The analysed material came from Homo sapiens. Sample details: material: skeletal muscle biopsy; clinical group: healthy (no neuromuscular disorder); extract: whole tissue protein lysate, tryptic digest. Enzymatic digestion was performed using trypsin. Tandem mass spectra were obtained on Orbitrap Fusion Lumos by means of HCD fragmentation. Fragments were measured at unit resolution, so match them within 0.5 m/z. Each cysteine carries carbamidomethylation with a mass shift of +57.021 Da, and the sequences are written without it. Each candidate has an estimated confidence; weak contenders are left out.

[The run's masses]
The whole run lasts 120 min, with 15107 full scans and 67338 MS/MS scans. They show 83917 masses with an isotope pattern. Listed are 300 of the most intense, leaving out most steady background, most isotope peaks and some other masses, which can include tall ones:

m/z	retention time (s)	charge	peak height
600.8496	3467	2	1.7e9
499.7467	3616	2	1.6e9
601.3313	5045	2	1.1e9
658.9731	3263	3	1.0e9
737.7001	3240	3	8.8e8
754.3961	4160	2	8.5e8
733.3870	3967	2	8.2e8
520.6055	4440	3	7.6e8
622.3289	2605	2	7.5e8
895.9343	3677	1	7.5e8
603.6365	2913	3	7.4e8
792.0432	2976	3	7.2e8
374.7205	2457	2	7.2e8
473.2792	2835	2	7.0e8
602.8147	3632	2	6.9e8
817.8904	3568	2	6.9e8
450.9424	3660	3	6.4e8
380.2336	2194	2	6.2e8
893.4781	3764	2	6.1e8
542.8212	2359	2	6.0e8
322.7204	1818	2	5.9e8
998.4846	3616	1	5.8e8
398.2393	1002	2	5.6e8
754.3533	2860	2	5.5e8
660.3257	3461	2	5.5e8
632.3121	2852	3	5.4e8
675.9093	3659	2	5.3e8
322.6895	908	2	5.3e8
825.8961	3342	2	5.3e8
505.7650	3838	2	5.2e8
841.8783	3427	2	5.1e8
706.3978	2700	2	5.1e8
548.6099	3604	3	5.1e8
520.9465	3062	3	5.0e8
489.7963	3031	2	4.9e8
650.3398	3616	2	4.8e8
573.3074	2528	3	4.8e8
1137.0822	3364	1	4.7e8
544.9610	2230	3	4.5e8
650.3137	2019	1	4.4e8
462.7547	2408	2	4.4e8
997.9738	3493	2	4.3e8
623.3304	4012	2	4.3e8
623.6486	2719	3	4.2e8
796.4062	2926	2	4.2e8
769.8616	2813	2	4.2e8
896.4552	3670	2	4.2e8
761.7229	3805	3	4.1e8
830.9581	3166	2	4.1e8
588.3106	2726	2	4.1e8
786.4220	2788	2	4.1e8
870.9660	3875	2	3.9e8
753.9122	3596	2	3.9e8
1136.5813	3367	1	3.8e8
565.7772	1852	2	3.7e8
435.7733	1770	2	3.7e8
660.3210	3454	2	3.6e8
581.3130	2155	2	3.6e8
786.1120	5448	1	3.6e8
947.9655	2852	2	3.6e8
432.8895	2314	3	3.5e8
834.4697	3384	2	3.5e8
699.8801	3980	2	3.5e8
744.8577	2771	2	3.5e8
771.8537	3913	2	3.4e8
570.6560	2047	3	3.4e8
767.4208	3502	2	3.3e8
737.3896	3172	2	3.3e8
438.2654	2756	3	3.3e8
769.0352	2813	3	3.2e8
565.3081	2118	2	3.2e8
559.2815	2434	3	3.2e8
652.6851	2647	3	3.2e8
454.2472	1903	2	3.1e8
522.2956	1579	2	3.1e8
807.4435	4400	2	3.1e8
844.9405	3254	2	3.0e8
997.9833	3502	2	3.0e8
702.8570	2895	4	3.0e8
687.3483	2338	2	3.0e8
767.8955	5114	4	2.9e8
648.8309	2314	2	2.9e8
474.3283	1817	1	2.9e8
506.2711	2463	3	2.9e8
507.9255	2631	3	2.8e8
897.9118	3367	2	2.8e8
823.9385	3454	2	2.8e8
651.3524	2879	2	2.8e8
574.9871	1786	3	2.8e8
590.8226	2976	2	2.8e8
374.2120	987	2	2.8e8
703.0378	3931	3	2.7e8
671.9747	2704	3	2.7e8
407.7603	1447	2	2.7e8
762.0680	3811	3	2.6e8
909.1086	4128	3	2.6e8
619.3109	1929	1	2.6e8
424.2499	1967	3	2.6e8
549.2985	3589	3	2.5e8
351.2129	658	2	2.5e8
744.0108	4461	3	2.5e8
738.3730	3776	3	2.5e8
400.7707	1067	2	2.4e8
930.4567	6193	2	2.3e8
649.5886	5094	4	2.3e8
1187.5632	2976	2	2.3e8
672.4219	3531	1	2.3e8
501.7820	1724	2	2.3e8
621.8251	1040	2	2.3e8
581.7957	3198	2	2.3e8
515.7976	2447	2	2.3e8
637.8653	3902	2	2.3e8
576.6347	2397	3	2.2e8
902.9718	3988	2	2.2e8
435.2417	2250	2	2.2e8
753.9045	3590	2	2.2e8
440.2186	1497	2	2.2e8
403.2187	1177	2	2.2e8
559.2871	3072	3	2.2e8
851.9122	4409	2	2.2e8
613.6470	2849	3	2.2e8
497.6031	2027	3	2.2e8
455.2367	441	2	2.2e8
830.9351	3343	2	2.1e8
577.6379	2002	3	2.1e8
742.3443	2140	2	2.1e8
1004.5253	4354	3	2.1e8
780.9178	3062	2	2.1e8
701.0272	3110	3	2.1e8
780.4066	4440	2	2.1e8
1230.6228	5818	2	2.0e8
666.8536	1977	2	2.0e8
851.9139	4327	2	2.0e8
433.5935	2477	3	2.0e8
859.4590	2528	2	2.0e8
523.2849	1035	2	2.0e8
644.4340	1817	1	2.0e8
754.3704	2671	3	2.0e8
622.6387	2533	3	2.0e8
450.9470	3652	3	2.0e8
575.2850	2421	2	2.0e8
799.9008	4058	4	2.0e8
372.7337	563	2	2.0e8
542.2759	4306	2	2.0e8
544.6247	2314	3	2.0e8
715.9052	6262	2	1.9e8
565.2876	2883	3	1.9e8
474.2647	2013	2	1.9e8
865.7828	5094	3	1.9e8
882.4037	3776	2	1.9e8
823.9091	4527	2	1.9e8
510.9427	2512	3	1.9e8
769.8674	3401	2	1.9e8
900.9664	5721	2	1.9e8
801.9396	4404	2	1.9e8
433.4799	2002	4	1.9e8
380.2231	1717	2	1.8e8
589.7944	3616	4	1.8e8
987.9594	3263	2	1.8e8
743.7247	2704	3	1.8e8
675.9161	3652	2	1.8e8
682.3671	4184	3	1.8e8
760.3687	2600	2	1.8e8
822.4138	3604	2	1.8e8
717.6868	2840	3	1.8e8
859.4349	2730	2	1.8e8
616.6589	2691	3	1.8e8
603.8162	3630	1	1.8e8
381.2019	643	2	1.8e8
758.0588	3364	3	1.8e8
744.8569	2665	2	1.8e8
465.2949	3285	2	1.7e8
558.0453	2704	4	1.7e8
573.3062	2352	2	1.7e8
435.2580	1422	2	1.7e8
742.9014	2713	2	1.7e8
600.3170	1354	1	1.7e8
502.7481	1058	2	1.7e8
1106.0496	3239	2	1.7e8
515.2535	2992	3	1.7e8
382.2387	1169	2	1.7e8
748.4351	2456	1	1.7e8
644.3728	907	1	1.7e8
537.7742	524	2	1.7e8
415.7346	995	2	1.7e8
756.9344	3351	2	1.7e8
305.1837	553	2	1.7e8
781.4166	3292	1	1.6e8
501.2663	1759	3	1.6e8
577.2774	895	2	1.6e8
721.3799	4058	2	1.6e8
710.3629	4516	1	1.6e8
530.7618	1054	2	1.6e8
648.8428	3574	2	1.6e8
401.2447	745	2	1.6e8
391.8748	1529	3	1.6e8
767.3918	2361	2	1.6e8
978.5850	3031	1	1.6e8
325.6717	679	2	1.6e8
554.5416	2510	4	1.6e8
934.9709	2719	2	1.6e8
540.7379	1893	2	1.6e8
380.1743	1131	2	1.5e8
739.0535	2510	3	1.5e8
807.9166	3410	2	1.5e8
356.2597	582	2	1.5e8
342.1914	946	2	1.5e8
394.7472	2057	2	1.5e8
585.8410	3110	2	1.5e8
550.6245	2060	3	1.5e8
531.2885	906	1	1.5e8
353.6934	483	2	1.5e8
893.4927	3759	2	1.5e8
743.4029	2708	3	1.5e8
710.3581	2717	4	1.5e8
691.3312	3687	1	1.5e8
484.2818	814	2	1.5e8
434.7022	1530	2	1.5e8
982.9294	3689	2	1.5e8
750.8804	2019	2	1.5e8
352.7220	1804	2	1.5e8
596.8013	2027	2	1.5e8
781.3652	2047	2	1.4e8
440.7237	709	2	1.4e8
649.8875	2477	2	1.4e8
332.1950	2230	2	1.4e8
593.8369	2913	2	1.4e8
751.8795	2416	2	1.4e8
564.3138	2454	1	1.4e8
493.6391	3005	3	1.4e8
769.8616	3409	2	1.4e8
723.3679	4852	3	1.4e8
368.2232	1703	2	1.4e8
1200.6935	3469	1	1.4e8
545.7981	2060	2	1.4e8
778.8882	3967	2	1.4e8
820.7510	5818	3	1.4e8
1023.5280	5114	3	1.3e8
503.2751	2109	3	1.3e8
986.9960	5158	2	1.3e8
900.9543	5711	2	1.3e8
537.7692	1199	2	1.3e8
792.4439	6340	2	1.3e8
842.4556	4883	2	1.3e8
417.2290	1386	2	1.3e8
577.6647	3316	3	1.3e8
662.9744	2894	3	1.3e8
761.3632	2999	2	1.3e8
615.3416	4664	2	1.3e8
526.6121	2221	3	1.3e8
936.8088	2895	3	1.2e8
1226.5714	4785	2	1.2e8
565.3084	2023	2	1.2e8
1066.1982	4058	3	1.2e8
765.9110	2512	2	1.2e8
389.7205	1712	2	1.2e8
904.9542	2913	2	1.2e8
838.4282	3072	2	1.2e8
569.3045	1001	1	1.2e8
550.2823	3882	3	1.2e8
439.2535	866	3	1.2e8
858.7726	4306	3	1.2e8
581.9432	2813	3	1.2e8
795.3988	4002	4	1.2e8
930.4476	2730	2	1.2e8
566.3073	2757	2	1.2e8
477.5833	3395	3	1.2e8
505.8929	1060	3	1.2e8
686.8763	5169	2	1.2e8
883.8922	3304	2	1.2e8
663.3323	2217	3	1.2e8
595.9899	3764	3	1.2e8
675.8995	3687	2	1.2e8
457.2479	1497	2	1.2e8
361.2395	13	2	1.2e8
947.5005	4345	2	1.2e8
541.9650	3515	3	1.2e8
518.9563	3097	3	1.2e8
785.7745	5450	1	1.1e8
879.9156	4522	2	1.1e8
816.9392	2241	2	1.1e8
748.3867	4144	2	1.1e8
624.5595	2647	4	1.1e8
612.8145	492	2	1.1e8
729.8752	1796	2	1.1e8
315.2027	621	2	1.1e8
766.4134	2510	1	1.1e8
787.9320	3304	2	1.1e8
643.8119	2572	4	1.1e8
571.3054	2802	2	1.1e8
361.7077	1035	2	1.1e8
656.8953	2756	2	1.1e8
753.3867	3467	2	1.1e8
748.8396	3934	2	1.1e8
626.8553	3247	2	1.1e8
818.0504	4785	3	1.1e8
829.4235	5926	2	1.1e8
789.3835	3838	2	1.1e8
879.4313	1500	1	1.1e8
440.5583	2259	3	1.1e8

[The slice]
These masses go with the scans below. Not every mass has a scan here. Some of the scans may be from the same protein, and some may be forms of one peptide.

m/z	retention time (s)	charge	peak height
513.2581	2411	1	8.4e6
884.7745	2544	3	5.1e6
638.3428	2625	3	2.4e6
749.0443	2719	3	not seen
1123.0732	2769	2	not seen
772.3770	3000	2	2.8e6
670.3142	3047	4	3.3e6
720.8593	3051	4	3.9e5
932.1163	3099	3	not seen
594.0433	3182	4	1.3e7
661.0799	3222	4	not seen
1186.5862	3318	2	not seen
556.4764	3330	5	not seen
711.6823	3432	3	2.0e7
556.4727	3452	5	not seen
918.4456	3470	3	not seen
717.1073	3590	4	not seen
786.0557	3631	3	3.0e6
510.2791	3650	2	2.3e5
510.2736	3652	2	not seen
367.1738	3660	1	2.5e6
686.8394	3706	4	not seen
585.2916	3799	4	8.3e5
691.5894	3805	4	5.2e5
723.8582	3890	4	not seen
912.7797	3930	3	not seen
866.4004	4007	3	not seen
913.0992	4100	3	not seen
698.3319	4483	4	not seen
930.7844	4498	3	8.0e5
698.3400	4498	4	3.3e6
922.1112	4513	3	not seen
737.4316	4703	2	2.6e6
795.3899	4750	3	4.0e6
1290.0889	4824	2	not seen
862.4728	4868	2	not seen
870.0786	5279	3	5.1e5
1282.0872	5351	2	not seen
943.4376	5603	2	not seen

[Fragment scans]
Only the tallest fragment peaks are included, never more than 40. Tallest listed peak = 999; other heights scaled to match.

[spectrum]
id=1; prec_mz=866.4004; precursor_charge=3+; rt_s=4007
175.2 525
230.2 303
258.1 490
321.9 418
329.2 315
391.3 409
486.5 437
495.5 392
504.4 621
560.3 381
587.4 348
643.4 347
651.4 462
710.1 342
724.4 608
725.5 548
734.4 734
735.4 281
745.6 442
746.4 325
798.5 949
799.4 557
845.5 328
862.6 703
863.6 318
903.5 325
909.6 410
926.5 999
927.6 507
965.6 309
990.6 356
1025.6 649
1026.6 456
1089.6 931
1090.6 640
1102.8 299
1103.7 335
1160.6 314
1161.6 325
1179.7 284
Plausible peptides: {"QEAPPHIFSISDN[Deamidated]AYQFM[Oxidation]LTDR": 0.50, "QEAPPHIFSISDNAYQ[Deamidated]FM[Oxidation]LTDR": 0.30, "QEAPPHIFSISDNAYQFM[Oxidation]LTDR selected as M+1": 0.10}
From: Myosin-1 (MYH1, P12882) (or a close relative)
Fragment ions (top candidate): 926.5 is y7, 798.5 is y6, 1089.6 is y8, 1090.6 is y8 isotope, 504.4 is y4, 799.4 is y6 isotope, 175.2 is y1, 927.6 is y7 isotope, 258.1 is b2, 651.4 is y5, 391.3 is y3, 903.5 is b8-NH3, 329.2 is b3, 1160.6 is y9, 230.2 is a2, 1102.8 is b10-H2O, 1179.7 is a11

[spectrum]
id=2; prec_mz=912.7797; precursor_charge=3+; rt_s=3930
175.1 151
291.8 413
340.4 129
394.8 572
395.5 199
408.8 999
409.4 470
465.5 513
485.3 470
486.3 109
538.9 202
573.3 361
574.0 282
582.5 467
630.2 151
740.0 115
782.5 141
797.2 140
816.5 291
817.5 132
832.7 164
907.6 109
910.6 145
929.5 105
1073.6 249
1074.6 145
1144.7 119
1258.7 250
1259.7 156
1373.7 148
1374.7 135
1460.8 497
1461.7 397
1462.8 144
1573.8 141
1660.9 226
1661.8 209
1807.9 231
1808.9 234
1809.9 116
Plausible peptides: {"RQEAPPHIFSISDNAYQFMLTDR": 0.99}
From: Myosin-1 (MYH1, P12882) (or a close relative)
Fragment ions: 408.8 is b7++, 465.5 is b8++, 1460.8 is y12, 485.3 is b4, 582.5 is b5 or b10++, 291.8 is b5++, 1461.7 is y12 isotope, 816.5 is b7, 1258.7 is y10, 1073.6 is y8, 1808.9 is y15 isotope, 1807.9 is y15, 1660.9 is y14, 1661.8 is y14 isotope, 538.9 is b9++, 832.7 is b15++, 1259.7 is y10 isotope, 175.1 is y1, 630.2 is y10++ or b11-H2O++, 1373.7 is y11, 910.6 is y7, 1074.6 is y8 isotope, 782.5 is y6, 1573.8 is y13, 797.2 is b14++, 1374.7 is y11 isotope, 817.5 is b7 isotope, 340.4 is b6++, 1144.7 is y9, 740.0 is b13++, 929.5 is b8

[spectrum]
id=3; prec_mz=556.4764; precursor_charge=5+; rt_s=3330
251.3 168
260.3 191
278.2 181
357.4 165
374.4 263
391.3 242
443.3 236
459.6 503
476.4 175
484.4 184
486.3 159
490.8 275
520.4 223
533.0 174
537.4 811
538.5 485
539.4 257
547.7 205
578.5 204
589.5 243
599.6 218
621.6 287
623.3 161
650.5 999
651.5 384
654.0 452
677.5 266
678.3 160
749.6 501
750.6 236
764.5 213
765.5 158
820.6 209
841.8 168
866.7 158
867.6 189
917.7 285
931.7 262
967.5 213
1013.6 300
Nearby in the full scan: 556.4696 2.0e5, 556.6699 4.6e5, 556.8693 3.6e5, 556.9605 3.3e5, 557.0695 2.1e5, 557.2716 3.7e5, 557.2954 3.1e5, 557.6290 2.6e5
Plausible peptides: {"YDKIEDMAMM[Oxidation]THLHEPAVLYNLK": 0.45, "YDKIEDMAM[Oxidation]MTHLHEPAVLYNLK": 0.30, "YDKIEDM[Oxidation]AMMTHLHEPAVLYNLK": 0.15}
From: Myosin-1 (MYH1, P12882) (or a close relative)
Fragment ions (top candidate): 650.5 is y5, 537.4 is y4, 459.6 is y8++, 749.6 is y6, 654.0 is b16+++, 651.5 is y5 isotope, 917.7 is y8, 374.4 is y3, 931.7 is b15++, 750.6 is y6 isotope, 520.4 is b4, 764.5 is b6, 820.6 is y7, 578.5 is b14+++, 260.3 is y2, 533.0 is b13+++, 251.3 is a2, 841.8 is y14++

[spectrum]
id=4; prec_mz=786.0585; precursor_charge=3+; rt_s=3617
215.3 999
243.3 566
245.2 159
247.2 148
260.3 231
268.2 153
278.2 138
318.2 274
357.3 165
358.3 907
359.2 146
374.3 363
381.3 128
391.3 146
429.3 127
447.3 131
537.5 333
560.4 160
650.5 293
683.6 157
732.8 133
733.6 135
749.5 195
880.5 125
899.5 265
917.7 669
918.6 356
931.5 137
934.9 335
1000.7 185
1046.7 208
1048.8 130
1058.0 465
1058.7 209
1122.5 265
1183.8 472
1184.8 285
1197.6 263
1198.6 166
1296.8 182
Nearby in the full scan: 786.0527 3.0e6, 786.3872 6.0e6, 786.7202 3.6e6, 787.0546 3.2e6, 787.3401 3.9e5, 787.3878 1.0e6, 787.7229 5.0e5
Plausible peptides: {"IEDMAMMTHLHEPAVLYNLK": 0.99}
From: Myosin-1 (MYH1, P12882) (or a close relative)
Fragment ions: 215.3 is a2, 358.3 is b3, 917.7 is y8, 243.3 is b2, 1183.8 is y10, 1058.0 is y18++, 374.3 is y3, 918.6 is y8 isotope, 934.9 is y16++, 537.5 is y4, 650.5 is y5, 1184.8 is y10 isotope, 1122.5 is y19++, 260.3 is y2, 1046.7 is y9, 749.5 is y6, 1296.8 is y11, 357.3 is y3-NH3, 560.4 is b5, 359.2 is b3 isotope, 1048.8 is y18-H2O++ or b18++

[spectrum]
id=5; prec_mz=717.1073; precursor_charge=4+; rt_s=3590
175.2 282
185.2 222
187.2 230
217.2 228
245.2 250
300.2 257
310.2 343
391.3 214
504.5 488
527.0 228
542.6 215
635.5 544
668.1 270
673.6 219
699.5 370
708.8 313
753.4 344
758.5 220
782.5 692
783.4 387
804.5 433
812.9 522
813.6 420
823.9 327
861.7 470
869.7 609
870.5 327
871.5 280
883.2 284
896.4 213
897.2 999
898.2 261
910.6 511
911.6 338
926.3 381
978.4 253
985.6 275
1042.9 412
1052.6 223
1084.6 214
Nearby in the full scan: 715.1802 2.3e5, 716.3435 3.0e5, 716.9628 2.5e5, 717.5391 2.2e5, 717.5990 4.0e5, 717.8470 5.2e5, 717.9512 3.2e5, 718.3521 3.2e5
Plausible peptides: {"KRQ[Deamidated]EAPPHIFSISDNAYQFMLTDR": 0.45, "KRQEAPPHIFSISDN[Deamidated]AYQFMLTDR": 0.20, "KR[Deamidated]QEAPPHIFSISDNAYQFMLTDR": 0.05}
From: Myosin-1 (MYH1, P12882) (or a close relative), if the peptide is right
Fragment ions (top candidate): 897.2 is b16++, 782.5 is y6, 635.5 is y5, 910.6 is y7, 504.5 is y4, 861.7 is b15++, 804.5 is b14++, 1042.9 is b18++, 783.4 is y6 isotope, 911.6 is y7 isotope, 175.2 is y1, 978.4 is b17++, 391.3 is y3

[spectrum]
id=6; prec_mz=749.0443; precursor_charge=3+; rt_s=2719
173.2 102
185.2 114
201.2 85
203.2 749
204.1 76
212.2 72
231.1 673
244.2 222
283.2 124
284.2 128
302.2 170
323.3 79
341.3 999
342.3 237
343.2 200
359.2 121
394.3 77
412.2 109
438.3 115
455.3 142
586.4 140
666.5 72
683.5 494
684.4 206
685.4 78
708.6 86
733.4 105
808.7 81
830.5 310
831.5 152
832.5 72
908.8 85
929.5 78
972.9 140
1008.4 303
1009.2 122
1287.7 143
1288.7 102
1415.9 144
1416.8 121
Plausible peptides: {"TEAGATVTVKDDQVFPMNPPK": 0.99}
From: Myosin-1 (MYH1, P12882)
Fragment ions: 341.3 is y3, 203.2 is a2, 231.1 is b2, 683.5 is y6, 830.5 is y7 or b9, 1008.4 is y19++, 244.2 is y2, 684.4 is y6 isotope, 302.2 is b3, 1415.9 is y12 or b14, 1287.7 is y11, 455.3 is y4, 972.9 is y18++, 586.4 is y5, 284.2 is b3-H2O, 359.2 is b4, 438.3 is y4-NH3, 412.2 is b5-H2O, 1288.7 is y11 isotope, 708.6 is b14++ or y12++, 908.8 is y16++, 808.7 is y14++, 323.3 is y3-H2O, 929.5 is y8

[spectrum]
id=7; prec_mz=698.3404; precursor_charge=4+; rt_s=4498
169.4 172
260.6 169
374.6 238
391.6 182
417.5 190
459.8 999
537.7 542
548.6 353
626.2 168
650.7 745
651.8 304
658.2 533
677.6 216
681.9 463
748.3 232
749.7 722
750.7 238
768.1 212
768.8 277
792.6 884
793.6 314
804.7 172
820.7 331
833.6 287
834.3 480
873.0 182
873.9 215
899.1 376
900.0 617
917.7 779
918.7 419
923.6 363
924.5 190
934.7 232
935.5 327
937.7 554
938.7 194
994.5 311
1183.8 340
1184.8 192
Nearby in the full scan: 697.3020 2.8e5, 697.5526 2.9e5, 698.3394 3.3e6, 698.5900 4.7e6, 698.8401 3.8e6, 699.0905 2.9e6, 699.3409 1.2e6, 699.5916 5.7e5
Relative to scan 4, this peptide measures about 434.18 Da heavier. The peaks in common include scan 4's y2, y3, y4, y5, y6, y8, y10 and y16++. Shifted by that mass: that scan's b2 to 677.6 (b5 here), b3 to 792.6 (b6 here), b5 to 994.5 (b8 here).
Plausible peptides: {"[Formyl]-YDKIEDMAMMTHLHEPAVLYNLK": 0.85}
From: Myosin-1 (MYH1, P12882) (or a close relative)
Fragment ions: 792.6 is b6, 917.7 is y8, 650.7 is y5, 749.7 is y6, 937.7 is b15++, 537.7 is y4, 918.7 is y8 isotope, 899.1 is y15++, 923.6 is b7, 548.6 is b4, 1183.8 is y10, 820.7 is y7, 793.6 is b6 isotope, 994.5 is b8, 651.8 is y5 isotope, 833.6 is y14++, 750.7 is y6 isotope, 374.6 is y3, 934.7 is y16++, 748.3 is b12++, 677.6 is b5, 768.1 is y13++, 1184.8 is y10 isotope, 924.5 is b7 isotope, 873.0 is b14++, 804.7 is b13++, 260.6 is y2

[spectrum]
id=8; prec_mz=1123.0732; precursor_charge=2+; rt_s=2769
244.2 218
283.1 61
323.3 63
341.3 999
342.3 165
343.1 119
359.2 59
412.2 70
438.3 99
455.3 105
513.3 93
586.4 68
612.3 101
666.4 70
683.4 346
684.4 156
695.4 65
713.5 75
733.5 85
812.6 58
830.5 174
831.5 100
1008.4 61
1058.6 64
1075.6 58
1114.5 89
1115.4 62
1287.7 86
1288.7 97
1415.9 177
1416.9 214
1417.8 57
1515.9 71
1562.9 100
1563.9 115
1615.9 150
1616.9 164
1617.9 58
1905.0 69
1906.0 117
The same neutral mass as scan 6, at another charge. Shared peaks include scan 6's b4, y2, y4, y5, y6, y11 and y19++.
Plausible peptides: {"TEAGATVTVKDDQVFPMNPPK": 0.90}
From: Myosin-1 (MYH1, P12882)
Fragment ions: 341.3 is y3 or b4-H2O, 683.4 is y6, 244.2 is y2, 1415.9 is y12 or b14, 830.5 is y7 or b9, 1616.9 is y14 isotope, 684.4 is y6 isotope, 1615.9 is y14, 1563.9 is b15 isotope, 455.3 is y4, 612.3 is b7-H2O, 1562.9 is b15, 438.3 is y4-NH3, 1288.7 is a13, 513.3 is b6-H2O, 1114.5 is precursor-H2O++, 1287.7 is y11, 713.5 is b8-H2O, 666.4 is y6-NH3, 412.2 is b5-H2O, 1905.0 is b18, 586.4 is y5, 323.3 is y3-H2O, 1008.4 is y19++, 359.2 is b4

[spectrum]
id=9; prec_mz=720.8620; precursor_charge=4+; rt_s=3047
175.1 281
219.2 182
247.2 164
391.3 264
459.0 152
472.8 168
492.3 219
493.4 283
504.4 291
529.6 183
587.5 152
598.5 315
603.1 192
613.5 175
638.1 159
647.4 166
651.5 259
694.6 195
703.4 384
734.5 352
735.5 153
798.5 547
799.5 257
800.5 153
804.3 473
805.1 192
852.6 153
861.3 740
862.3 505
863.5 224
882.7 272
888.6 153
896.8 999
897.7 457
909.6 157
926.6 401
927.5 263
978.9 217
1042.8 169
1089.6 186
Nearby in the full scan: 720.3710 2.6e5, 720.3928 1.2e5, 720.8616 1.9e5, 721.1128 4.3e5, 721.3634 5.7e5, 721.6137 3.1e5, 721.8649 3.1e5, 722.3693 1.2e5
Plausible peptides: {"KRQEAPPHIFSISDNAYQFM[Oxidation]LTDR": 0.99}
From: Myosin-1 (MYH1, P12882) (or a close relative)
Fragment ions: 896.8 is b16++, 861.3 is b15++, 798.5 is y6, 804.3 is b14++, 926.6 is y7, 703.4 is b12++, 598.5 is b16+++, 504.4 is y4, 175.1 is y1, 391.3 is y3, 651.5 is y5, 799.5 is y6 isotope, 603.1 is b10++, 1089.6 is y8, 529.6 is b9++, 613.5 is b5, 472.8 is b8++, 638.1 is y10++, 909.6 is y7-NH3

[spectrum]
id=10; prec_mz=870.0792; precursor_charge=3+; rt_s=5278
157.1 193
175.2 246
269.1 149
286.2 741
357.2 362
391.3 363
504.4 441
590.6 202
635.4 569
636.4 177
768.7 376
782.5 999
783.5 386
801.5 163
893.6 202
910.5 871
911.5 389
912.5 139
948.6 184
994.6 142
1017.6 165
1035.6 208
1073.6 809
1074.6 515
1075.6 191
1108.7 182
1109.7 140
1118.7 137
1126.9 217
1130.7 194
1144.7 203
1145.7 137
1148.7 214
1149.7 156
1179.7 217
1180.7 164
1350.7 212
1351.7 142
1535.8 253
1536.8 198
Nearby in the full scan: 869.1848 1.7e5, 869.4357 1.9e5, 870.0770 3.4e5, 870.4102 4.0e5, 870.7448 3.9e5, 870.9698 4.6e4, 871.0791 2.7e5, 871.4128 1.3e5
Against scan 2, the neutral mass is about 128.10 Da lighter. Recurring here: that scan's y1, y6, y7, y8 and y9. Shifted by that mass, divided by the ion's charge: scan 2's b4 to 357.2 (b3 here), b8 to 801.5 (b7 here), b15++ to 768.7 (b14++ here).
Plausible peptides: {"[Formyl]-QEAPPHIFSISDNAYQFMLTDR": 0.90}
From: Myosin-1 (MYH1, P12882) (or a close relative)
Fragment ions: 782.5 is y6, 910.5 is y7, 1073.6 is y8, 286.2 is b2, 635.4 is y5, 1074.6 is y8 isotope, 504.4 is y4, 911.5 is y7 isotope, 783.5 is y6 isotope, 768.7 is b14++, 391.3 is y3, 357.2 is b3, 1535.8 is b14, 175.2 is y1, 1126.9 is y19++, 1148.7 is b10, 1350.7 is b12, 1035.6 is b9, 1144.7 is y9, 893.6 is y7-NH3, 1536.8 is b14 isotope, 1130.7 is b10-H2O, 157.1 is b1, 948.6 is b8, 636.4 is y5 isotope, 1017.6 is b9-H2O, 801.5 is b7, 1149.7 is b10 isotope, 269.1 is b2-NH3, 1351.7 is b12 isotope, 1145.7 is y9 isotope

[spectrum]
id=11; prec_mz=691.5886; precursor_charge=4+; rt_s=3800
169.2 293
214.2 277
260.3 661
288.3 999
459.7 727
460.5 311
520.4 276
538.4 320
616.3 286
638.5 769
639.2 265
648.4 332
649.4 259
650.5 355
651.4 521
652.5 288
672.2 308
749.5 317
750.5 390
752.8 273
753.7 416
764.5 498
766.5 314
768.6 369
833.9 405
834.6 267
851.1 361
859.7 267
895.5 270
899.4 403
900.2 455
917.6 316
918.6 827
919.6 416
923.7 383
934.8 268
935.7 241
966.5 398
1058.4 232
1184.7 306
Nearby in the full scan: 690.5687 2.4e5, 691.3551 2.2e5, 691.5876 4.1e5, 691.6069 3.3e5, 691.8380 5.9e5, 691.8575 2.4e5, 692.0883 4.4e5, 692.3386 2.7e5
Relative to scan 7, the neutral mass is about 27.01 Da lighter. The peaks in common include that scan's y2, y14++, y15++ and y16++. Shifted by that mass, divided by the ion's charge: scan 7's b15++ to 923.7.
Plausible peptides: {"YDKIEDMAMMTHLHEPAVLYN[Deamidated]LK": 0.95}
From: Myosin-1 (MYH1, P12882) (or a close relative)
Fragment ions: 918.6 is y8, 260.3 is y2, 651.4 is y5, 764.5 is b6, 919.6 is y8 isotope, 833.9 is y14++, 899.4 is y15++, 966.5 is b8, 750.5 is y6, 923.7 is b15++, 768.6 is y13++, 648.4 is b16+++, 538.4 is y4, 672.2 is b17+++, 1184.7 is y10, 652.5 is y5 isotope, 616.3 is b15+++, 520.4 is b4, 895.5 is b7, 934.8 is y16++, 1058.4 is y18++

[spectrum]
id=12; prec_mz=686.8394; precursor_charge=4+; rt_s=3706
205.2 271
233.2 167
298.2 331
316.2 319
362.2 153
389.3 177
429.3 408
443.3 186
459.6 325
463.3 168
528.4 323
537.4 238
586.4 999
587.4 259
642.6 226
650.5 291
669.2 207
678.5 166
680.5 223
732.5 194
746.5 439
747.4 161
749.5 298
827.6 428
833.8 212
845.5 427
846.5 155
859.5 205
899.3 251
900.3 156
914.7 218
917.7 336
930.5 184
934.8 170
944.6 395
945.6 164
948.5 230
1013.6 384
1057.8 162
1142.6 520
Against scan 11, the neutral mass is about 19.00 Da lighter. Recurring here: that scan's y14++, y15++ and y16++. Moved by the same mass, divided by the ion's charge: that scan's b15++ to 914.7.
Plausible peptides: {"YD[Dehydrated]KIEDMAMMTHLHEPAVLYNLK": 0.55, "YDKIED[Dehydrated]MAMMTHLHEPAVLYNLK": 0.20, "YDKIE[Dehydrated]DMAMMTHLHEPAVLYNLK": 0.10}
From: Myosin-1 (MYH1, P12882) (or a close relative)
Fragment ions (top candidate): 746.5 is b6, 917.7 is y8, 459.6 is y8++, 316.2 is b5++, 749.5 is y6, 650.5 is y5, 899.3 is y15++, 537.4 is y4, 948.5 is b8, 642.6 is b16+++, 914.7 is b15++, 833.8 is y14++, 859.5 is b7-H2O, 732.5 is y6-NH3, 930.5 is b8-H2O, 389.3 is b3, 934.8 is y16++, 233.2 is a2, 1057.8 is y18++, 747.4 is b6 isotope

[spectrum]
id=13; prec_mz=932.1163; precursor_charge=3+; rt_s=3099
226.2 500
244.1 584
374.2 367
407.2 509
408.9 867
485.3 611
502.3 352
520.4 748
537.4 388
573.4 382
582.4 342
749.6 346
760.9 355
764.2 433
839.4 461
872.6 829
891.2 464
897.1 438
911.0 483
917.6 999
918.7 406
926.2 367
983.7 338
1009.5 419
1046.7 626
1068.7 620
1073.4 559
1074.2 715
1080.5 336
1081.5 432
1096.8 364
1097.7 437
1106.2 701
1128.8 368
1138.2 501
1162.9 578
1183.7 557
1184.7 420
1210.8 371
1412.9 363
Plausible peptides: {"YDKIEDM[Oxidation]AM[Oxidation]MTHLHEPAVLYNLK": 0.40, "YDKIEDM[Oxidation]AMM[Oxidation]THLHEPAVLYNLK": 0.30, "YDKIEDMAM[Oxidation]M[Oxidation]THLHEPAVLYNLK": 0.30}
From: Myosin-1 (MYH1, P12882) (or a close relative)
Fragment ions (top candidate): 917.6 is y8, 520.4 is b4, 1046.7 is y9, 1073.4 is b18++ or y18++, 1183.7 is y10, 407.2 is b3, 1138.2 is y19++, 1184.7 is y10 isotope, 918.7 is y8 isotope, 537.4 is y4, 374.2 is y3, 926.2 is precursor-H2O+++, 749.6 is y6

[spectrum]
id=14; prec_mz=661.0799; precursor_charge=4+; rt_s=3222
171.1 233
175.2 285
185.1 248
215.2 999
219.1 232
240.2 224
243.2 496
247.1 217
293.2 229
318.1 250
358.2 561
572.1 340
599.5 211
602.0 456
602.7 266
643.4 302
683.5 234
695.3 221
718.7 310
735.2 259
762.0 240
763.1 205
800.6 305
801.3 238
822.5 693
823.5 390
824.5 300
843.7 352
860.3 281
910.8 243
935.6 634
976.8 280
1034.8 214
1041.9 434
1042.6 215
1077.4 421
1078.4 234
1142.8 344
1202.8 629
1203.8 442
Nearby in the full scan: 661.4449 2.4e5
Compared with scan 4, this peptide measures about 285.14 Da heavier. Recurring here: scan 4's b2 and b3. Shifted by that mass, divided by the ion's charge: scan 4's y4 to 822.5 (y6 here), y5 to 935.6 (y7 here), y6 to 1034.8 (y8 here), y8 to 1202.8 (y10 here), y16++ to 1077.4 (y18++ here).
Plausible peptides: {"IEDMAMMTHLHEPAVLYNLKER": 0.99}
From: Myosin-1 (MYH1, P12882) (or a close relative)
Fragment ions: 215.2 is a2, 822.5 is y6, 935.6 is y7, 1202.8 is y10, 358.2 is b3, 243.2 is b2, 1203.8 is y10 isotope, 1041.9 is y17++, 1077.4 is y18++, 823.5 is y6 isotope, 843.7 is y21+++, 1142.8 is y19++, 718.7 is y18+++, 800.6 is y20+++, 175.2 is y1, 860.3 is y14++, 735.2 is y12++, 910.8 is y15++ or b16++, 1034.8 is y8

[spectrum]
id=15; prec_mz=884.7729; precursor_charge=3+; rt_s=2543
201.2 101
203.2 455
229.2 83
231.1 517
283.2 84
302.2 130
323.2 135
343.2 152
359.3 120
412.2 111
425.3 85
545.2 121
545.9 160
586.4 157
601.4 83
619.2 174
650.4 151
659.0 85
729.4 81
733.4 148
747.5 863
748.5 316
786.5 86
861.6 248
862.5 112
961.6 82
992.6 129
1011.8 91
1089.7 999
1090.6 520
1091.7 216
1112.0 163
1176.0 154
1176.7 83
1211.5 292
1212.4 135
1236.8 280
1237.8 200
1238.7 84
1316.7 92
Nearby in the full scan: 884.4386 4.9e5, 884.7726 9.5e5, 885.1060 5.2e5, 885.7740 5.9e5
Plausible peptides: {"TEAGATVTVKDDQVFPMNPPKYDK selected as M+1": 0.45, "TEAGATVTVKDDQVFPMN[Deamidated]PPKYDK": 0.25, "TEAGATVTVKDDQ[Deamidated]VFPMNPPKYDK": 0.10}
From: Myosin-1 (MYH1, P12882)
Fragment ions (top candidate): 1089.7 is y9, 747.5 is y6, 1090.6 is y9 isotope, 231.1 is b2, 203.2 is a2, 748.5 is y6 isotope, 1211.5 is y22++, 1236.8 is y10, 861.6 is y7, 1237.8 is y10 isotope, 1112.0 is y19++, 1176.0 is y21++, 650.4 is y5, 302.2 is b3, 992.6 is y8, 359.3 is b4, 862.5 is y7 isotope, 412.2 is b5-H2O, 1316.7 is b13, 1011.8 is y17++, 425.3 is y3, 659.0 is b13++, 729.4 is y6-H2O

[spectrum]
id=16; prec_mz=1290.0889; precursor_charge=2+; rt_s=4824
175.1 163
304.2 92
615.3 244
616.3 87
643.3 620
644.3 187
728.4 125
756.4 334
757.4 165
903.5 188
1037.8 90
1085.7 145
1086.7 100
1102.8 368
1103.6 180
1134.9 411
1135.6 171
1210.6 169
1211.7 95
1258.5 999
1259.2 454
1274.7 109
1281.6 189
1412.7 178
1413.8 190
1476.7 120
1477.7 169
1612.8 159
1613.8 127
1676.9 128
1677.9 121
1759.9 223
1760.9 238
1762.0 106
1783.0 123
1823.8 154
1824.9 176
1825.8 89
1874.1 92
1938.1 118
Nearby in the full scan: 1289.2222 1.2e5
Plausible peptides: {"[Gln->pyro-Glu]-QEAPPHIFSISDNAYQFM[Oxidation]LTDR": 0.90}
From: Myosin-1 (MYH1, P12882) (or a close relative)
Fragment ions: 643.3 is b6, 1134.9 is y19++, 756.4 is b7, 615.3 is a6, 903.5 is b8, 644.3 is b6 isotope, 1824.9 is y15 isotope, 757.4 is b7 isotope, 175.1 is y1, 1823.8 is y15, 1676.9 is y14, 728.4 is a7, 1677.9 is y14 isotope, 1476.7 is y12, 1274.7 is y10, 1037.8 is y17++

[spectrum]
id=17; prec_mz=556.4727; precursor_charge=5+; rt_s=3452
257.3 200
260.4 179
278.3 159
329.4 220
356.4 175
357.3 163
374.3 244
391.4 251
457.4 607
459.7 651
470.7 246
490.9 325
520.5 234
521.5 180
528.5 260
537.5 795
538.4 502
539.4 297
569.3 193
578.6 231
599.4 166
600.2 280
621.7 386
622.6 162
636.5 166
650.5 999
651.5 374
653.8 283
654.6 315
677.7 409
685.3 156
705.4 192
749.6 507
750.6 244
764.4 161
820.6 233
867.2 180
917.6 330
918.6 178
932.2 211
Plausible peptides: {"YDKIEDMAMM[Oxidation]THLHEPAVLYNLK": 0.35, "YDKIEDMAM[Oxidation]MTHLHEPAVLYNLK": 0.35, "YDKIEDM[Oxidation]AMMTHLHEPAVLYNLK": 0.25}
From: Myosin-1 (MYH1, P12882) (or a close relative)
Fragment ions (top candidate): 650.5 is y5, 537.5 is y4, 459.7 is y8++, 749.6 is y6, 677.7 is b17+++, 621.7 is b15+++, 651.5 is y5 isotope, 917.6 is y8, 750.6 is y6 isotope, 374.3 is y3, 520.5 is b4, 820.6 is y7, 578.6 is b14+++, 867.2 is b14++, 260.4 is y2, 918.6 is y8 isotope, 356.4 is y3-H2O, 764.4 is b6

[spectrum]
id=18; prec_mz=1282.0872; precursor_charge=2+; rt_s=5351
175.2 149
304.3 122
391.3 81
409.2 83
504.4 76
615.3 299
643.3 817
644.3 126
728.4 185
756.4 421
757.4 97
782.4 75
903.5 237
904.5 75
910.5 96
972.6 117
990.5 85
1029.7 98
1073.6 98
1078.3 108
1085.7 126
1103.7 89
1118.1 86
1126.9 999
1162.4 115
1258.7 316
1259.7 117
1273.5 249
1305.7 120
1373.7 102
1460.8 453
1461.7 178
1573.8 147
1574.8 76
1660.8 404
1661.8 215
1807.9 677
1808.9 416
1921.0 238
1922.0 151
Against scan 16, this peptide measures about 16.00 Da lighter. Recurring here: scan 16's b6, b7, b8 and y1. Shifted by that mass, divided by the ion's charge: that scan's y10 to 1258.7, y12 to 1460.8, y14 to 1660.8, y15 to 1807.9, y17++ to 1029.7.
Plausible peptides: {"[Gln->pyro-Glu]-QEAPPHIFSISDNAYQFMLTDR": 0.90}
From: Myosin-1 (MYH1, P12882) (or a close relative)
Fragment ions: 1126.9 is y19++, 643.3 is b6, 1807.9 is y15, 1460.8 is y12, 756.4 is b7, 1808.9 is y15 isotope, 1660.8 is y14, 1258.7 is y10, 615.3 is a6, 1273.5 is precursor-H2O++, 1921.0 is y16, 903.5 is b8, 1661.8 is y14 isotope, 728.4 is a7, 1461.7 is y12 isotope, 1922.0 is y16 isotope, 175.2 is y1, 1573.8 is y13, 1085.7 is b10-H2O, 644.3 is b6 isotope, 1305.7 is b12, 972.6 is b9-H2O, 1259.7 is y10 isotope, 1162.4 is y20++, 1078.3 is y18++ or b19-H2O++, 1373.7 is y11, 1073.6 is y8, 1029.7 is y17++, 757.4 is b7 isotope, 910.5 is y7, 1103.7 is b10, 990.5 is b9, 409.2 is b4, 391.3 is y3 or b4-H2O, 1574.8 is y13 isotope, 504.4 is y4, 782.4 is y6

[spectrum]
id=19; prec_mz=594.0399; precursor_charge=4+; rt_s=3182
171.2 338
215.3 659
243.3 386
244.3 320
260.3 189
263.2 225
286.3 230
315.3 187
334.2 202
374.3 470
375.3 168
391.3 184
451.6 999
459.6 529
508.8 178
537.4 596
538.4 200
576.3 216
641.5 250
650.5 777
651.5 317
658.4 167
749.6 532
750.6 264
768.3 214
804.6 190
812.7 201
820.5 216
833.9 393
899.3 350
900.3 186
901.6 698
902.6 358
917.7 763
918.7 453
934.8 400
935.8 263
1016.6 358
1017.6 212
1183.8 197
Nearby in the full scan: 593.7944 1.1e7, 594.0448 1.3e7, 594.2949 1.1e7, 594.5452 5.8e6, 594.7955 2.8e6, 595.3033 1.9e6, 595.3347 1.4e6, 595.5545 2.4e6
Plausible peptides: {"IEDM[Oxidation]AMMTHLHEPAVLYNLK selected as M+1": 0.25}
From: Myosin-1 (MYH1, P12882) (or a close relative), if the peptide is right
Fragment ions: 650.5 is y5, 917.7 is y8, 215.3 is a2, 537.4 is y4, 749.6 is y6, 459.6 is y8++, 374.3 is y3, 934.8 is y16++, 833.9 is y14++, 243.3 is b2, 899.3 is y15++, 651.5 is y5 isotope, 750.6 is y6 isotope, 576.3 is b5, 820.5 is y7, 768.3 is y13++, 812.7 is b14++, 538.4 is y4 isotope, 1183.8 is y10, 260.3 is y2, 375.3 is y3 isotope

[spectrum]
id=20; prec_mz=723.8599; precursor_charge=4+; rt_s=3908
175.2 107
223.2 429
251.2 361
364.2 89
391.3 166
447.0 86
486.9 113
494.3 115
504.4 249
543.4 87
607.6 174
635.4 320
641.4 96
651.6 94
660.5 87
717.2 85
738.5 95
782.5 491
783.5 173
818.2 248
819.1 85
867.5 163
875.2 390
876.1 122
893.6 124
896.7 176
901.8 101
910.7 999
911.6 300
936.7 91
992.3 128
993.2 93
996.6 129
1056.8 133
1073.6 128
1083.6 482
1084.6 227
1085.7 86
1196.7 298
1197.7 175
Plausible peptides: {"[Formyl]-KRQEAPPHIFSISDNAYQFMLTDR": 0.50, "K[Formyl]RQEAPPHIFSISDNAYQFMLTDR": 0.25}
From: Myosin-1 (MYH1, P12882) (or a close relative), if the peptide is right
Fragment ions (top candidate): 910.7 is b16++ or y7, 782.5 is y6, 875.2 is b15++, 635.4 is y5, 504.4 is y4, 818.2 is b14++, 607.6 is b16+++, 783.5 is y6 isotope, 391.3 is y3, 992.3 is b17++, 1073.6 is y8, 893.6 is y7-NH3, 486.9 is b8++, 175.2 is y1, 901.8 is b16-H2O++, 641.4 is b5, 738.5 is b6, 543.4 is b9++, 660.5 is b11++, 717.2 is b12++

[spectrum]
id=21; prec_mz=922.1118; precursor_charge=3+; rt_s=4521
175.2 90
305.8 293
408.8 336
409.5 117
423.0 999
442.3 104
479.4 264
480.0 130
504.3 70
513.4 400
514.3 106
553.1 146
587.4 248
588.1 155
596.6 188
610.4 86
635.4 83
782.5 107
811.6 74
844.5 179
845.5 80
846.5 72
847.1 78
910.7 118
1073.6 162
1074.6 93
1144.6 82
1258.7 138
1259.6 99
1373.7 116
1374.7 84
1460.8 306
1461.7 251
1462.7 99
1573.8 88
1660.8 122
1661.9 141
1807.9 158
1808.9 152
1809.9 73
Against scan 2, this peptide measures about 28.00 Da heavier. Recurring here: that scan's y8, y9, y10, y11, y12, y13, y14 and y15. Moved by the same mass, divided by the ion's charge: scan 2's b4 to 513.4, b5++ to 305.8, b7 to 844.5, b7++ to 423.0, b8++ to 479.4.
Plausible peptides: {"[Formyl]-RQEAPPHIFSISDNAYQFMLTDR": 0.85}
From: Myosin-1 (MYH1, P12882) (or a close relative)
Fragment ions: 423.0 is b7++, 513.4 is b4, 1460.8 is y12, 305.8 is b5++, 479.4 is b8++, 1461.7 is y12 isotope, 587.4 is b10-H2O++, 596.6 is b10++, 844.5 is b7, 1073.6 is y8, 1807.9 is y15, 1808.9 is y15 isotope, 553.1 is b9++, 1661.9 is y14 isotope, 1258.7 is y10, 1660.8 is y14, 910.7 is y7, 1373.7 is y11, 782.5 is y6, 514.3 is b4 isotope, 442.3 is b3, 1259.6 is y10 isotope, 1074.6 is y8 isotope, 175.2 is y1, 1573.8 is y13, 610.4 is b5, 1374.7 is y11 isotope, 635.4 is y5, 1144.6 is y9, 845.5 is b7 isotope, 504.3 is y4

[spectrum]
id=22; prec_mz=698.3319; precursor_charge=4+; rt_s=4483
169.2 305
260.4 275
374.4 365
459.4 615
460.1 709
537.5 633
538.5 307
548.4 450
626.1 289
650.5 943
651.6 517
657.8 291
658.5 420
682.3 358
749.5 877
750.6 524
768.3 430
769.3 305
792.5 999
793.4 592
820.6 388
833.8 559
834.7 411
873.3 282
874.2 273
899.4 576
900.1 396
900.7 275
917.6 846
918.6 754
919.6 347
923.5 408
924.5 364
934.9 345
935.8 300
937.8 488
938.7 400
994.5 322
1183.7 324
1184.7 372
The same precursor as scan 7 and at about the same time. The peaks in common include that scan's y6, y7, y8, y10, y13++, y14++, y15++ and y16++.
Plausible peptides: {"[Formyl]-YDKIEDMAMMTHLHEPAVLYNLK": 0.85}
From: Myosin-1 (MYH1, P12882) (or a close relative)
Fragment ions: 792.5 is b6, 650.5 is y5, 749.5 is y6, 917.6 is y8, 537.5 is y4, 459.4 is y8++, 793.4 is b6 isotope, 899.4 is y15++, 833.8 is y14++, 750.6 is y6 isotope, 651.6 is y5 isotope, 937.8 is b15++, 548.4 is b4, 768.3 is y13++, 923.5 is b7, 820.6 is y7, 374.4 is y3, 934.9 is y16++, 1183.7 is y10, 994.5 is b8, 657.8 is b16+++, 873.3 is b14++, 260.4 is y2

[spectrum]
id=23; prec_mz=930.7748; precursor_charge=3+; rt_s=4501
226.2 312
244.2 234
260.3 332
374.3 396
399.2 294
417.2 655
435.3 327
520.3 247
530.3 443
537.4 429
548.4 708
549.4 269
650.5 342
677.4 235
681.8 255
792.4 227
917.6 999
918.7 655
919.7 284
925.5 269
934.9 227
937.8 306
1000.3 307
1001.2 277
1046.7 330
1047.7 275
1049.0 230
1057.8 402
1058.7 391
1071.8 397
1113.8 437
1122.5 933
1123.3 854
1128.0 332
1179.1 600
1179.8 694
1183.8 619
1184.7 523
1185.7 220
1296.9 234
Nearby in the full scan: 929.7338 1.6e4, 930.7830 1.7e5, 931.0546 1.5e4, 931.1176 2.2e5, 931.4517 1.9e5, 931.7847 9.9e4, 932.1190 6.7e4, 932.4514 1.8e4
Same neutral mass as scan 22, in a different charge state and at about the same time. Shared peaks include that scan's b15++, y2, y3, y4, y5, y8, y10 and y16++.
Plausible peptides: {"[Formyl]-YDKIEDMAMMTHLHEPAVLYNLK": 0.80, "YDK[Formyl]IEDMAMMTHLHEPAVLYNLK": 0.05}
From: Myosin-1 (MYH1, P12882) (or a close relative)
Fragment ions (top candidate): 917.6 is y8, 1122.5 is y19++, 548.4 is b4, 417.2 is b3-H2O, 918.7 is y8 isotope, 1183.8 is y10, 1179.1 is y20++, 1184.7 is y10 isotope, 530.3 is b4-H2O, 537.4 is y4, 1057.8 is y18++, 374.3 is y3, 650.5 is y5, 260.3 is y2, 1128.0 is b19++, 1046.7 is y9, 435.3 is b3, 1000.3 is y17++, 937.8 is b15++, 1047.7 is y9 isotope, 549.4 is b4 isotope, 520.3 is y4-NH3 or a4, 677.4 is b5, 1296.9 is y11, 934.9 is y16++, 792.4 is b6

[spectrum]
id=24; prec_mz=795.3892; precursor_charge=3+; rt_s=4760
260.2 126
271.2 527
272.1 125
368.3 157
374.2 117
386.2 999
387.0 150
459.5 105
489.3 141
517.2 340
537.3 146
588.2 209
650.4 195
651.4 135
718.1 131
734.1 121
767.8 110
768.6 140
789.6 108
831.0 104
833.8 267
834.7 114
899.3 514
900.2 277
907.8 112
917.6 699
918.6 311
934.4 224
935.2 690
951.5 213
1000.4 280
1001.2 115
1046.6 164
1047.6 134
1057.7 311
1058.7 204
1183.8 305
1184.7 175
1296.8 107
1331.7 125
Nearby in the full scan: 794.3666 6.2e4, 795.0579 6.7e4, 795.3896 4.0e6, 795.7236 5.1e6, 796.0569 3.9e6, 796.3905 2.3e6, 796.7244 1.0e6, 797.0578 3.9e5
Relative to scan 4, this peptide measures about 27.99 Da heavier. Recurring here: scan 4's y4, y5, y8, y9, y10, y11, y16++ and y18++. Shifted by that mass: scan 4's b2 to 271.2, b3 to 386.2, b5 to 588.2.
Plausible peptides: {"[Formyl]-IEDMAMMTHLHEPAVLYNLK": 0.90}
From: Myosin-1 (MYH1, P12882) (or a close relative)
Fragment ions: 386.2 is b3, 917.6 is y8, 271.2 is b2, 899.3 is y15++, 517.2 is b4, 1057.7 is y18++, 918.6 is y8 isotope, 1183.8 is y10, 1000.4 is y17++, 833.8 is y14++, 934.4 is y16++, 951.5 is b8, 588.2 is b5, 650.4 is y5, 1184.7 is y10 isotope, 1046.6 is y9, 387.0 is b3 isotope, 537.3 is y4, 1047.6 is y9 isotope, 260.2 is y2, 374.2 is y3, 767.8 is y13++, 789.6 is precursor-H2O+++, 1296.8 is y11, 459.5 is y8++

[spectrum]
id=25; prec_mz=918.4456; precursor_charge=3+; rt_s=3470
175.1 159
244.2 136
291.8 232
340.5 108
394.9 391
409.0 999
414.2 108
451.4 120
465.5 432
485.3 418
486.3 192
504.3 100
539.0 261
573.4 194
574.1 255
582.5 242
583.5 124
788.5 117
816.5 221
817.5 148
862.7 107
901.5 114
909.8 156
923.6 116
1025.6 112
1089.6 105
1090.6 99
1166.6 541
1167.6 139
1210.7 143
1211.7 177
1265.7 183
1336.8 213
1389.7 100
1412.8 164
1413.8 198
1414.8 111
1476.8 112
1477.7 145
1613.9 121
Plausible peptides: {"RQEAPPHIFSISDNAYQFM[Oxidation]LTDR selected as M+1": 0.90}
From: Myosin-1 (MYH1, P12882) (or a close relative)
Fragment ions: 409.0 is b7++, 465.5 is b8++, 485.3 is b4, 539.0 is b9++, 582.5 is b10++ or b5, 291.8 is b5++, 816.5 is b7, 175.1 is y1, 817.5 is b7 isotope, 901.5 is a8, 1476.8 is y12, 340.5 is b6++, 414.2 is b3, 1089.6 is y8, 504.3 is y4, 1389.7 is y11

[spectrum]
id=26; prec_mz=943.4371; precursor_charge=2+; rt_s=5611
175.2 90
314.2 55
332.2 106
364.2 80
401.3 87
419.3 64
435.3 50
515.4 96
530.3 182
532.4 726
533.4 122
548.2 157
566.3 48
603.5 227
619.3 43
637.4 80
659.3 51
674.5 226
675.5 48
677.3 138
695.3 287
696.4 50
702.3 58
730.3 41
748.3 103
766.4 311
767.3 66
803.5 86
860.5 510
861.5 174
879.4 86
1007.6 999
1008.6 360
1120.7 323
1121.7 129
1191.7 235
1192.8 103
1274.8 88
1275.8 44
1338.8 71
Plausible peptides: {"[Acetyl]-SSDSEM[Oxidation]AIFGEAAPFLR": 0.99}
From: Myosin-1 (MYH1, P12882) (or a close relative)
Fragment ions: 1007.6 is y9, 532.4 is y4, 860.5 is y8, 1008.6 is y9 isotope, 1120.7 is y10, 766.4 is b7, 695.3 is b6, 1191.7 is y11, 603.5 is y5, 674.5 is y6, 530.3 is b5-H2O, 861.5 is y8 isotope, 548.2 is b5, 677.3 is b6-H2O, 1121.7 is y10 isotope, 533.4 is y4 isotope, 332.2 is b3, 748.3 is b7-H2O, 1192.8 is y11 isotope, 515.4 is y4-NH3, 175.2 is y1, 401.3 is b4-H2O, 803.5 is y7, 879.4 is b8, 1338.8 is y12, 767.3 is b7 isotope, 419.3 is b4, 314.2 is b3-H2O, 435.3 is y3, 696.4 is b6 isotope, 675.5 is y6 isotope

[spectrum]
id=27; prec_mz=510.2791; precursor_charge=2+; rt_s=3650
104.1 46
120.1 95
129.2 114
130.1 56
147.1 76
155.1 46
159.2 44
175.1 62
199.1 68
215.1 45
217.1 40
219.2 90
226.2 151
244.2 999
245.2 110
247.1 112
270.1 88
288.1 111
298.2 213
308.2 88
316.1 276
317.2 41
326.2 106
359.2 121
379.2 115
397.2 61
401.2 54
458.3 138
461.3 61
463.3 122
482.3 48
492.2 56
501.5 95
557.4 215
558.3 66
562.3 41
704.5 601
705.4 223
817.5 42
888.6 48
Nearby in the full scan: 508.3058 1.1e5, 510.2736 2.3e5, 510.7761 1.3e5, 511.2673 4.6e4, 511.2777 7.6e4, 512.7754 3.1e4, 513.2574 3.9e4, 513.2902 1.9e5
Plausible peptides: {"[Formyl]-TSVFVVDPK": 0.85}
From: Myosin-1 (MYH1, P12882) (or a close relative)
Fragment ions: 244.2 is y2, 704.5 is y6, 316.1 is b3, 705.4 is y6 isotope, 557.4 is y5, 298.2 is b3-H2O, 226.2 is y2-H2O, 458.3 is y4, 463.3 is b4, 359.2 is y3, 129.2 is y1-H2O, 288.1 is a3, 501.5 is precursor-H2O++, 120.1 is Imm-F, 147.1 is y1, 199.1 is b2-H2O, 558.3 is y5 isotope, 562.3 is b5, 217.1 is b2

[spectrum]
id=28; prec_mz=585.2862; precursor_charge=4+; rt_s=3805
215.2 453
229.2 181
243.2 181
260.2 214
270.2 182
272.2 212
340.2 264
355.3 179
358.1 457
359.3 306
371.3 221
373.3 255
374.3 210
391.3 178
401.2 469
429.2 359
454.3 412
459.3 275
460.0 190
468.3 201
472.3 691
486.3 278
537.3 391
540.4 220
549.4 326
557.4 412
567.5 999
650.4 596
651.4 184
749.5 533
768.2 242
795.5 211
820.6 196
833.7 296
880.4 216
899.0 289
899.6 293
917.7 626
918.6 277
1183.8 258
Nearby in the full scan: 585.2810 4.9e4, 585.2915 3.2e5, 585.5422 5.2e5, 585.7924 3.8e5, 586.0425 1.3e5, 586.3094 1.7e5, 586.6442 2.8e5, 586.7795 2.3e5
Against scan 4, this peptide measures about 18.04 Da lighter. Recurring here: scan 4's b2, y2, y3, y4, y5, y6, y8 and y10. Moved by the same mass: that scan's b3 to 340.2.
Plausible peptides: {"IED[Dehydrated]MAMMTHLHEPAVLYNLK": 0.75, "IE[Dehydrated]DMAMMTHLHEPAVLYNLK": 0.05}
From: Myosin-1 (MYH1, P12882) (or a close relative), if the peptide is right
Fragment ions (top candidate): 917.7 is y8, 650.4 is y5, 749.5 is y6, 215.2 is a2, 537.3 is y4, 833.7 is y14++, 899.0 is y15++, 918.6 is y8 isotope, 459.3 is y8++, 340.2 is b3, 1183.8 is y10, 768.2 is y13++, 260.2 is y2, 795.5 is b14++, 374.3 is y3, 820.6 is y7, 651.4 is y5 isotope, 243.2 is b2

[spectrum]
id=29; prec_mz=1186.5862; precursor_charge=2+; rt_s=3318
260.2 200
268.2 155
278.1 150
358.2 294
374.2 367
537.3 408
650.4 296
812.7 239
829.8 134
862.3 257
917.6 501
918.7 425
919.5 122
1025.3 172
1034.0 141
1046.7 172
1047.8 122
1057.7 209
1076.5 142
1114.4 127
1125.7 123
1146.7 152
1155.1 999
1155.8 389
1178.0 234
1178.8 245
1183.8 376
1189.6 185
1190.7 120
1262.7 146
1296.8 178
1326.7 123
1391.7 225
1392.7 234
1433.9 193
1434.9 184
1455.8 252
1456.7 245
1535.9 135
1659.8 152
Plausible peptides: {"IEDMAM[Oxidation]MTHLHEPAVLYNLK": 0.35, "IEDM[Oxidation]AMMTHLHEPAVLYNLK": 0.30, "IEDMAMM[Oxidation]THLHEPAVLYNLK": 0.20}
From: Myosin-1 (MYH1, P12882) (or a close relative)
Fragment ions (top candidate): 917.6 is y8, 537.3 is y4, 1183.8 is y10, 374.2 is y3, 650.4 is y5, 358.2 is b3, 862.3 is b15++, 1455.8 is b12, 1456.7 is b12 isotope, 1178.0 is precursor-H2O++, 260.2 is y2, 1433.9 is y12, 1189.6 is b10, 1434.9 is y12 isotope, 1296.8 is y11, 1046.7 is y9, 1076.5 is b9, 1326.7 is b11, 1047.8 is y9 isotope, 1190.7 is b10 isotope

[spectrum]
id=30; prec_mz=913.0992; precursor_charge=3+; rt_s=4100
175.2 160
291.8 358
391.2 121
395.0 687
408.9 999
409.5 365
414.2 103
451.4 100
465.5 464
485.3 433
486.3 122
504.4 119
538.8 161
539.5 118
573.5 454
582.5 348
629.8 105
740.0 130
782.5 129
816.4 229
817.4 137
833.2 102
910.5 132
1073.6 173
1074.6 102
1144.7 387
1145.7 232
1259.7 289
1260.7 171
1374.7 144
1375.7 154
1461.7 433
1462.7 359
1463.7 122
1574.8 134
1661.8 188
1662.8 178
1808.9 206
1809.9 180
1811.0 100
Against scan 2, this peptide measures about 0.96 Da heavier. Recurring here: scan 2's b8++, b9++, b13++, y1, y6, y7, y8 and y9.
Plausible peptides: {"RQEAPPHIFSISDN[Deamidated]AYQFMLTDR": 0.90}
From: Myosin-1 (MYH1, P12882) (or a close relative)
Fragment ions: 408.9 is b7++, 465.5 is b8++, 485.3 is b4, 1461.7 is y12, 1144.7 is y9, 1462.7 is y12 isotope, 291.8 is b5++, 582.5 is b5 or b10++, 1259.7 is y10, 816.4 is b7, 1808.9 is y15, 1661.8 is y14, 1809.9 is y15 isotope, 1662.8 is y14 isotope, 1073.6 is y8, 1260.7 is y10 isotope, 538.8 is b9++, 175.2 is y1, 1375.7 is y11 isotope, 1374.7 is y11, 817.4 is b7 isotope, 1574.8 is y13, 910.5 is y7, 740.0 is b13++, 782.5 is y6, 486.3 is b4 isotope, 391.2 is y3, 504.4 is y4, 414.2 is b3, 1074.6 is y8 isotope, 833.2 is b15++

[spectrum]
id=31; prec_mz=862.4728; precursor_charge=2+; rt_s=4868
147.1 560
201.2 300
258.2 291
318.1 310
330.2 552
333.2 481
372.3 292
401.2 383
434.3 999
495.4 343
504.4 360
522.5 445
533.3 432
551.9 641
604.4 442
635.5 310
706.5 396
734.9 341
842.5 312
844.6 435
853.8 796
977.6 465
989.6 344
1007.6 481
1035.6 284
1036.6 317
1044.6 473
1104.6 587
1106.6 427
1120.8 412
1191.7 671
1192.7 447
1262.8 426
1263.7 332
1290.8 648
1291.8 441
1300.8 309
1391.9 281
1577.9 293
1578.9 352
Plausible peptides: not identified

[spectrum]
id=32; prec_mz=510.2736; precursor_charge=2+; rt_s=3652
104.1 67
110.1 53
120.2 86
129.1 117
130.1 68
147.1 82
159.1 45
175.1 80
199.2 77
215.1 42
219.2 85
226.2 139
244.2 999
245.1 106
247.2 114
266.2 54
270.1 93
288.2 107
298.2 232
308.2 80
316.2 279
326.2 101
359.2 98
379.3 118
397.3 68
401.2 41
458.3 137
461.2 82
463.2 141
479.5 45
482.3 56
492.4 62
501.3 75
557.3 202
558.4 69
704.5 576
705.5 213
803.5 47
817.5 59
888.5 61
Same precursor as scan 27 and at about the same time. The peaks in common include scan 27's b3, b4, y1, y2, y3, y4, y5 and y6.
Plausible peptides: {"[Formyl]-TSVFVVDPK": 0.85}
From: Myosin-1 (MYH1, P12882) (or a close relative)
Fragment ions: 244.2 is y2, 704.5 is y6, 316.2 is b3, 298.2 is b3-H2O, 705.5 is y6 isotope, 557.3 is y5, 463.2 is b4, 226.2 is y2-H2O, 458.3 is y4, 129.1 is y1-H2O, 288.2 is a3, 359.2 is y3, 270.1 is y5-H2O++, 120.2 is Imm-F, 147.1 is y1, 199.2 is b2-H2O, 501.3 is precursor-H2O++, 558.4 is y5 isotope, 803.5 is y7

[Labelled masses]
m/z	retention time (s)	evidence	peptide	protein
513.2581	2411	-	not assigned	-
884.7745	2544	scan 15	TEAGATVTVKDDQVFPMNPPKYDK selected as M+1 (modification uncertain)	MYH1
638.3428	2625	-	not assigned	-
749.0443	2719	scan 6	TEAGATVTVKDDQVFPMNPPK	MYH1
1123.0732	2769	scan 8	TEAGATVTVKDDQVFPMNPPK	MYH1
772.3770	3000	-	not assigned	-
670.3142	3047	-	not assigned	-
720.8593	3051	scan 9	KRQEAPPHIFSISDNAYQFM[Oxidation]LTDR	MYH1 (or a close relative)
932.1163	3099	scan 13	YDKIEDM[Oxidation]AM[Oxidation]MTHLHEPAVLYNLK (site uncertain)	MYH1 (or a close relative)
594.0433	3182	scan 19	IEDM[Oxidation]AMMTHLHEPAVLYNLK selected as M+1 (only a guess)	MYH1 (or a close relative), if the peptide is right
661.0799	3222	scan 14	IEDMAMMTHLHEPAVLYNLKER	MYH1 (or a close relative)
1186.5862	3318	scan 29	IEDMAM[Oxidation]MTHLHEPAVLYNLK (site uncertain)	MYH1 (or a close relative)
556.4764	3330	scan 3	YDKIEDMAMM[Oxidation]THLHEPAVLYNLK (site uncertain)	MYH1 (or a close relative)
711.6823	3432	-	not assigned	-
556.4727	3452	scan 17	YDKIEDMAMM[Oxidation]THLHEPAVLYNLK (site uncertain)	MYH1 (or a close relative)
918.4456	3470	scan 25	RQEAPPHIFSISDNAYQFM[Oxidation]LTDR selected as M+1	MYH1 (or a close relative)
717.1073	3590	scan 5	KRQ[Deamidated]EAPPHIFSISDNAYQFMLTDR (only a guess)	MYH1 (or a close relative), if the peptide is right
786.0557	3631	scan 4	IEDMAMMTHLHEPAVLYNLK	MYH1 (or a close relative)
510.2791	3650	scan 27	[Formyl]-TSVFVVDPK	MYH1 (or a close relative)
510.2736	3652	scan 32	[Formyl]-TSVFVVDPK	MYH1 (or a close relative)
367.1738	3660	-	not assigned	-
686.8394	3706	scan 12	YD[Dehydrated]KIEDMAMMTHLHEPAVLYNLK (site uncertain)	MYH1 (or a close relative)
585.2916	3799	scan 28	IED[Dehydrated]MAMMTHLHEPAVLYNLK (uncertain)	MYH1 (or a close relative), if the peptide is right
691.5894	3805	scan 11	YDKIEDMAMMTHLHEPAVLYN[Deamidated]LK	MYH1 (or a close relative)
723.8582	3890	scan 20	[Formyl]-KRQEAPPHIFSISDNAYQFMLTDR (only a guess)	MYH1 (or a close relative), if the peptide is right
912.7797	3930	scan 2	RQEAPPHIFSISDNAYQFMLTDR	MYH1 (or a close relative)
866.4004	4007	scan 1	QEAPPHIFSISDN[Deamidated]AYQFM[Oxidation]LTDR (modification uncertain)	MYH1 (or a close relative)
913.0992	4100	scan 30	RQEAPPHIFSISDN[Deamidated]AYQFMLTDR	MYH1 (or a close relative)
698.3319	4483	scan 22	[Formyl]-YDKIEDMAMMTHLHEPAVLYNLK	MYH1 (or a close relative)
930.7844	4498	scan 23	[Formyl]-YDKIEDMAMMTHLHEPAVLYNLK (site uncertain)	MYH1 (or a close relative)
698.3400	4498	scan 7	[Formyl]-YDKIEDMAMMTHLHEPAVLYNLK	MYH1 (or a close relative)
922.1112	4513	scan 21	[Formyl]-RQEAPPHIFSISDNAYQFMLTDR	MYH1 (or a close relative)
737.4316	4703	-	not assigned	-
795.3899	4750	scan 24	[Formyl]-IEDMAMMTHLHEPAVLYNLK	MYH1 (or a close relative)
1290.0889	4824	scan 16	[Gln->pyro-Glu]-QEAPPHIFSISDNAYQFM[Oxidation]LTDR	MYH1 (or a close relative)
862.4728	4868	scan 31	not assigned	-
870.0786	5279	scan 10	[Formyl]-QEAPPHIFSISDNAYQFMLTDR	MYH1 (or a close relative)
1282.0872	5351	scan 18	[Gln->pyro-Glu]-QEAPPHIFSISDNAYQFMLTDR	MYH1 (or a close relative)
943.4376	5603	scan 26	[Acetyl]-SSDSEM[Oxidation]AIFGEAAPFLR	MYH1 (or a close relative)

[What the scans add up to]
- Scans 1, 2, 3, 4, 6, 7, 8, 9, 10, 11, 12, 13, 14, 15, 16, 17, 18, 21, 22, 23, 24, 25, 26, 27, 29, 30 and 32: 10 peptides of Myosin-1 (MYH1, P12882). These scans cover residues 2-18, 36-44, 64-109 and 147-170 of its 1939 residues. 8 of the peptides could also come from a close relative. Scans 5, 19, 20 and 28 may belong here too.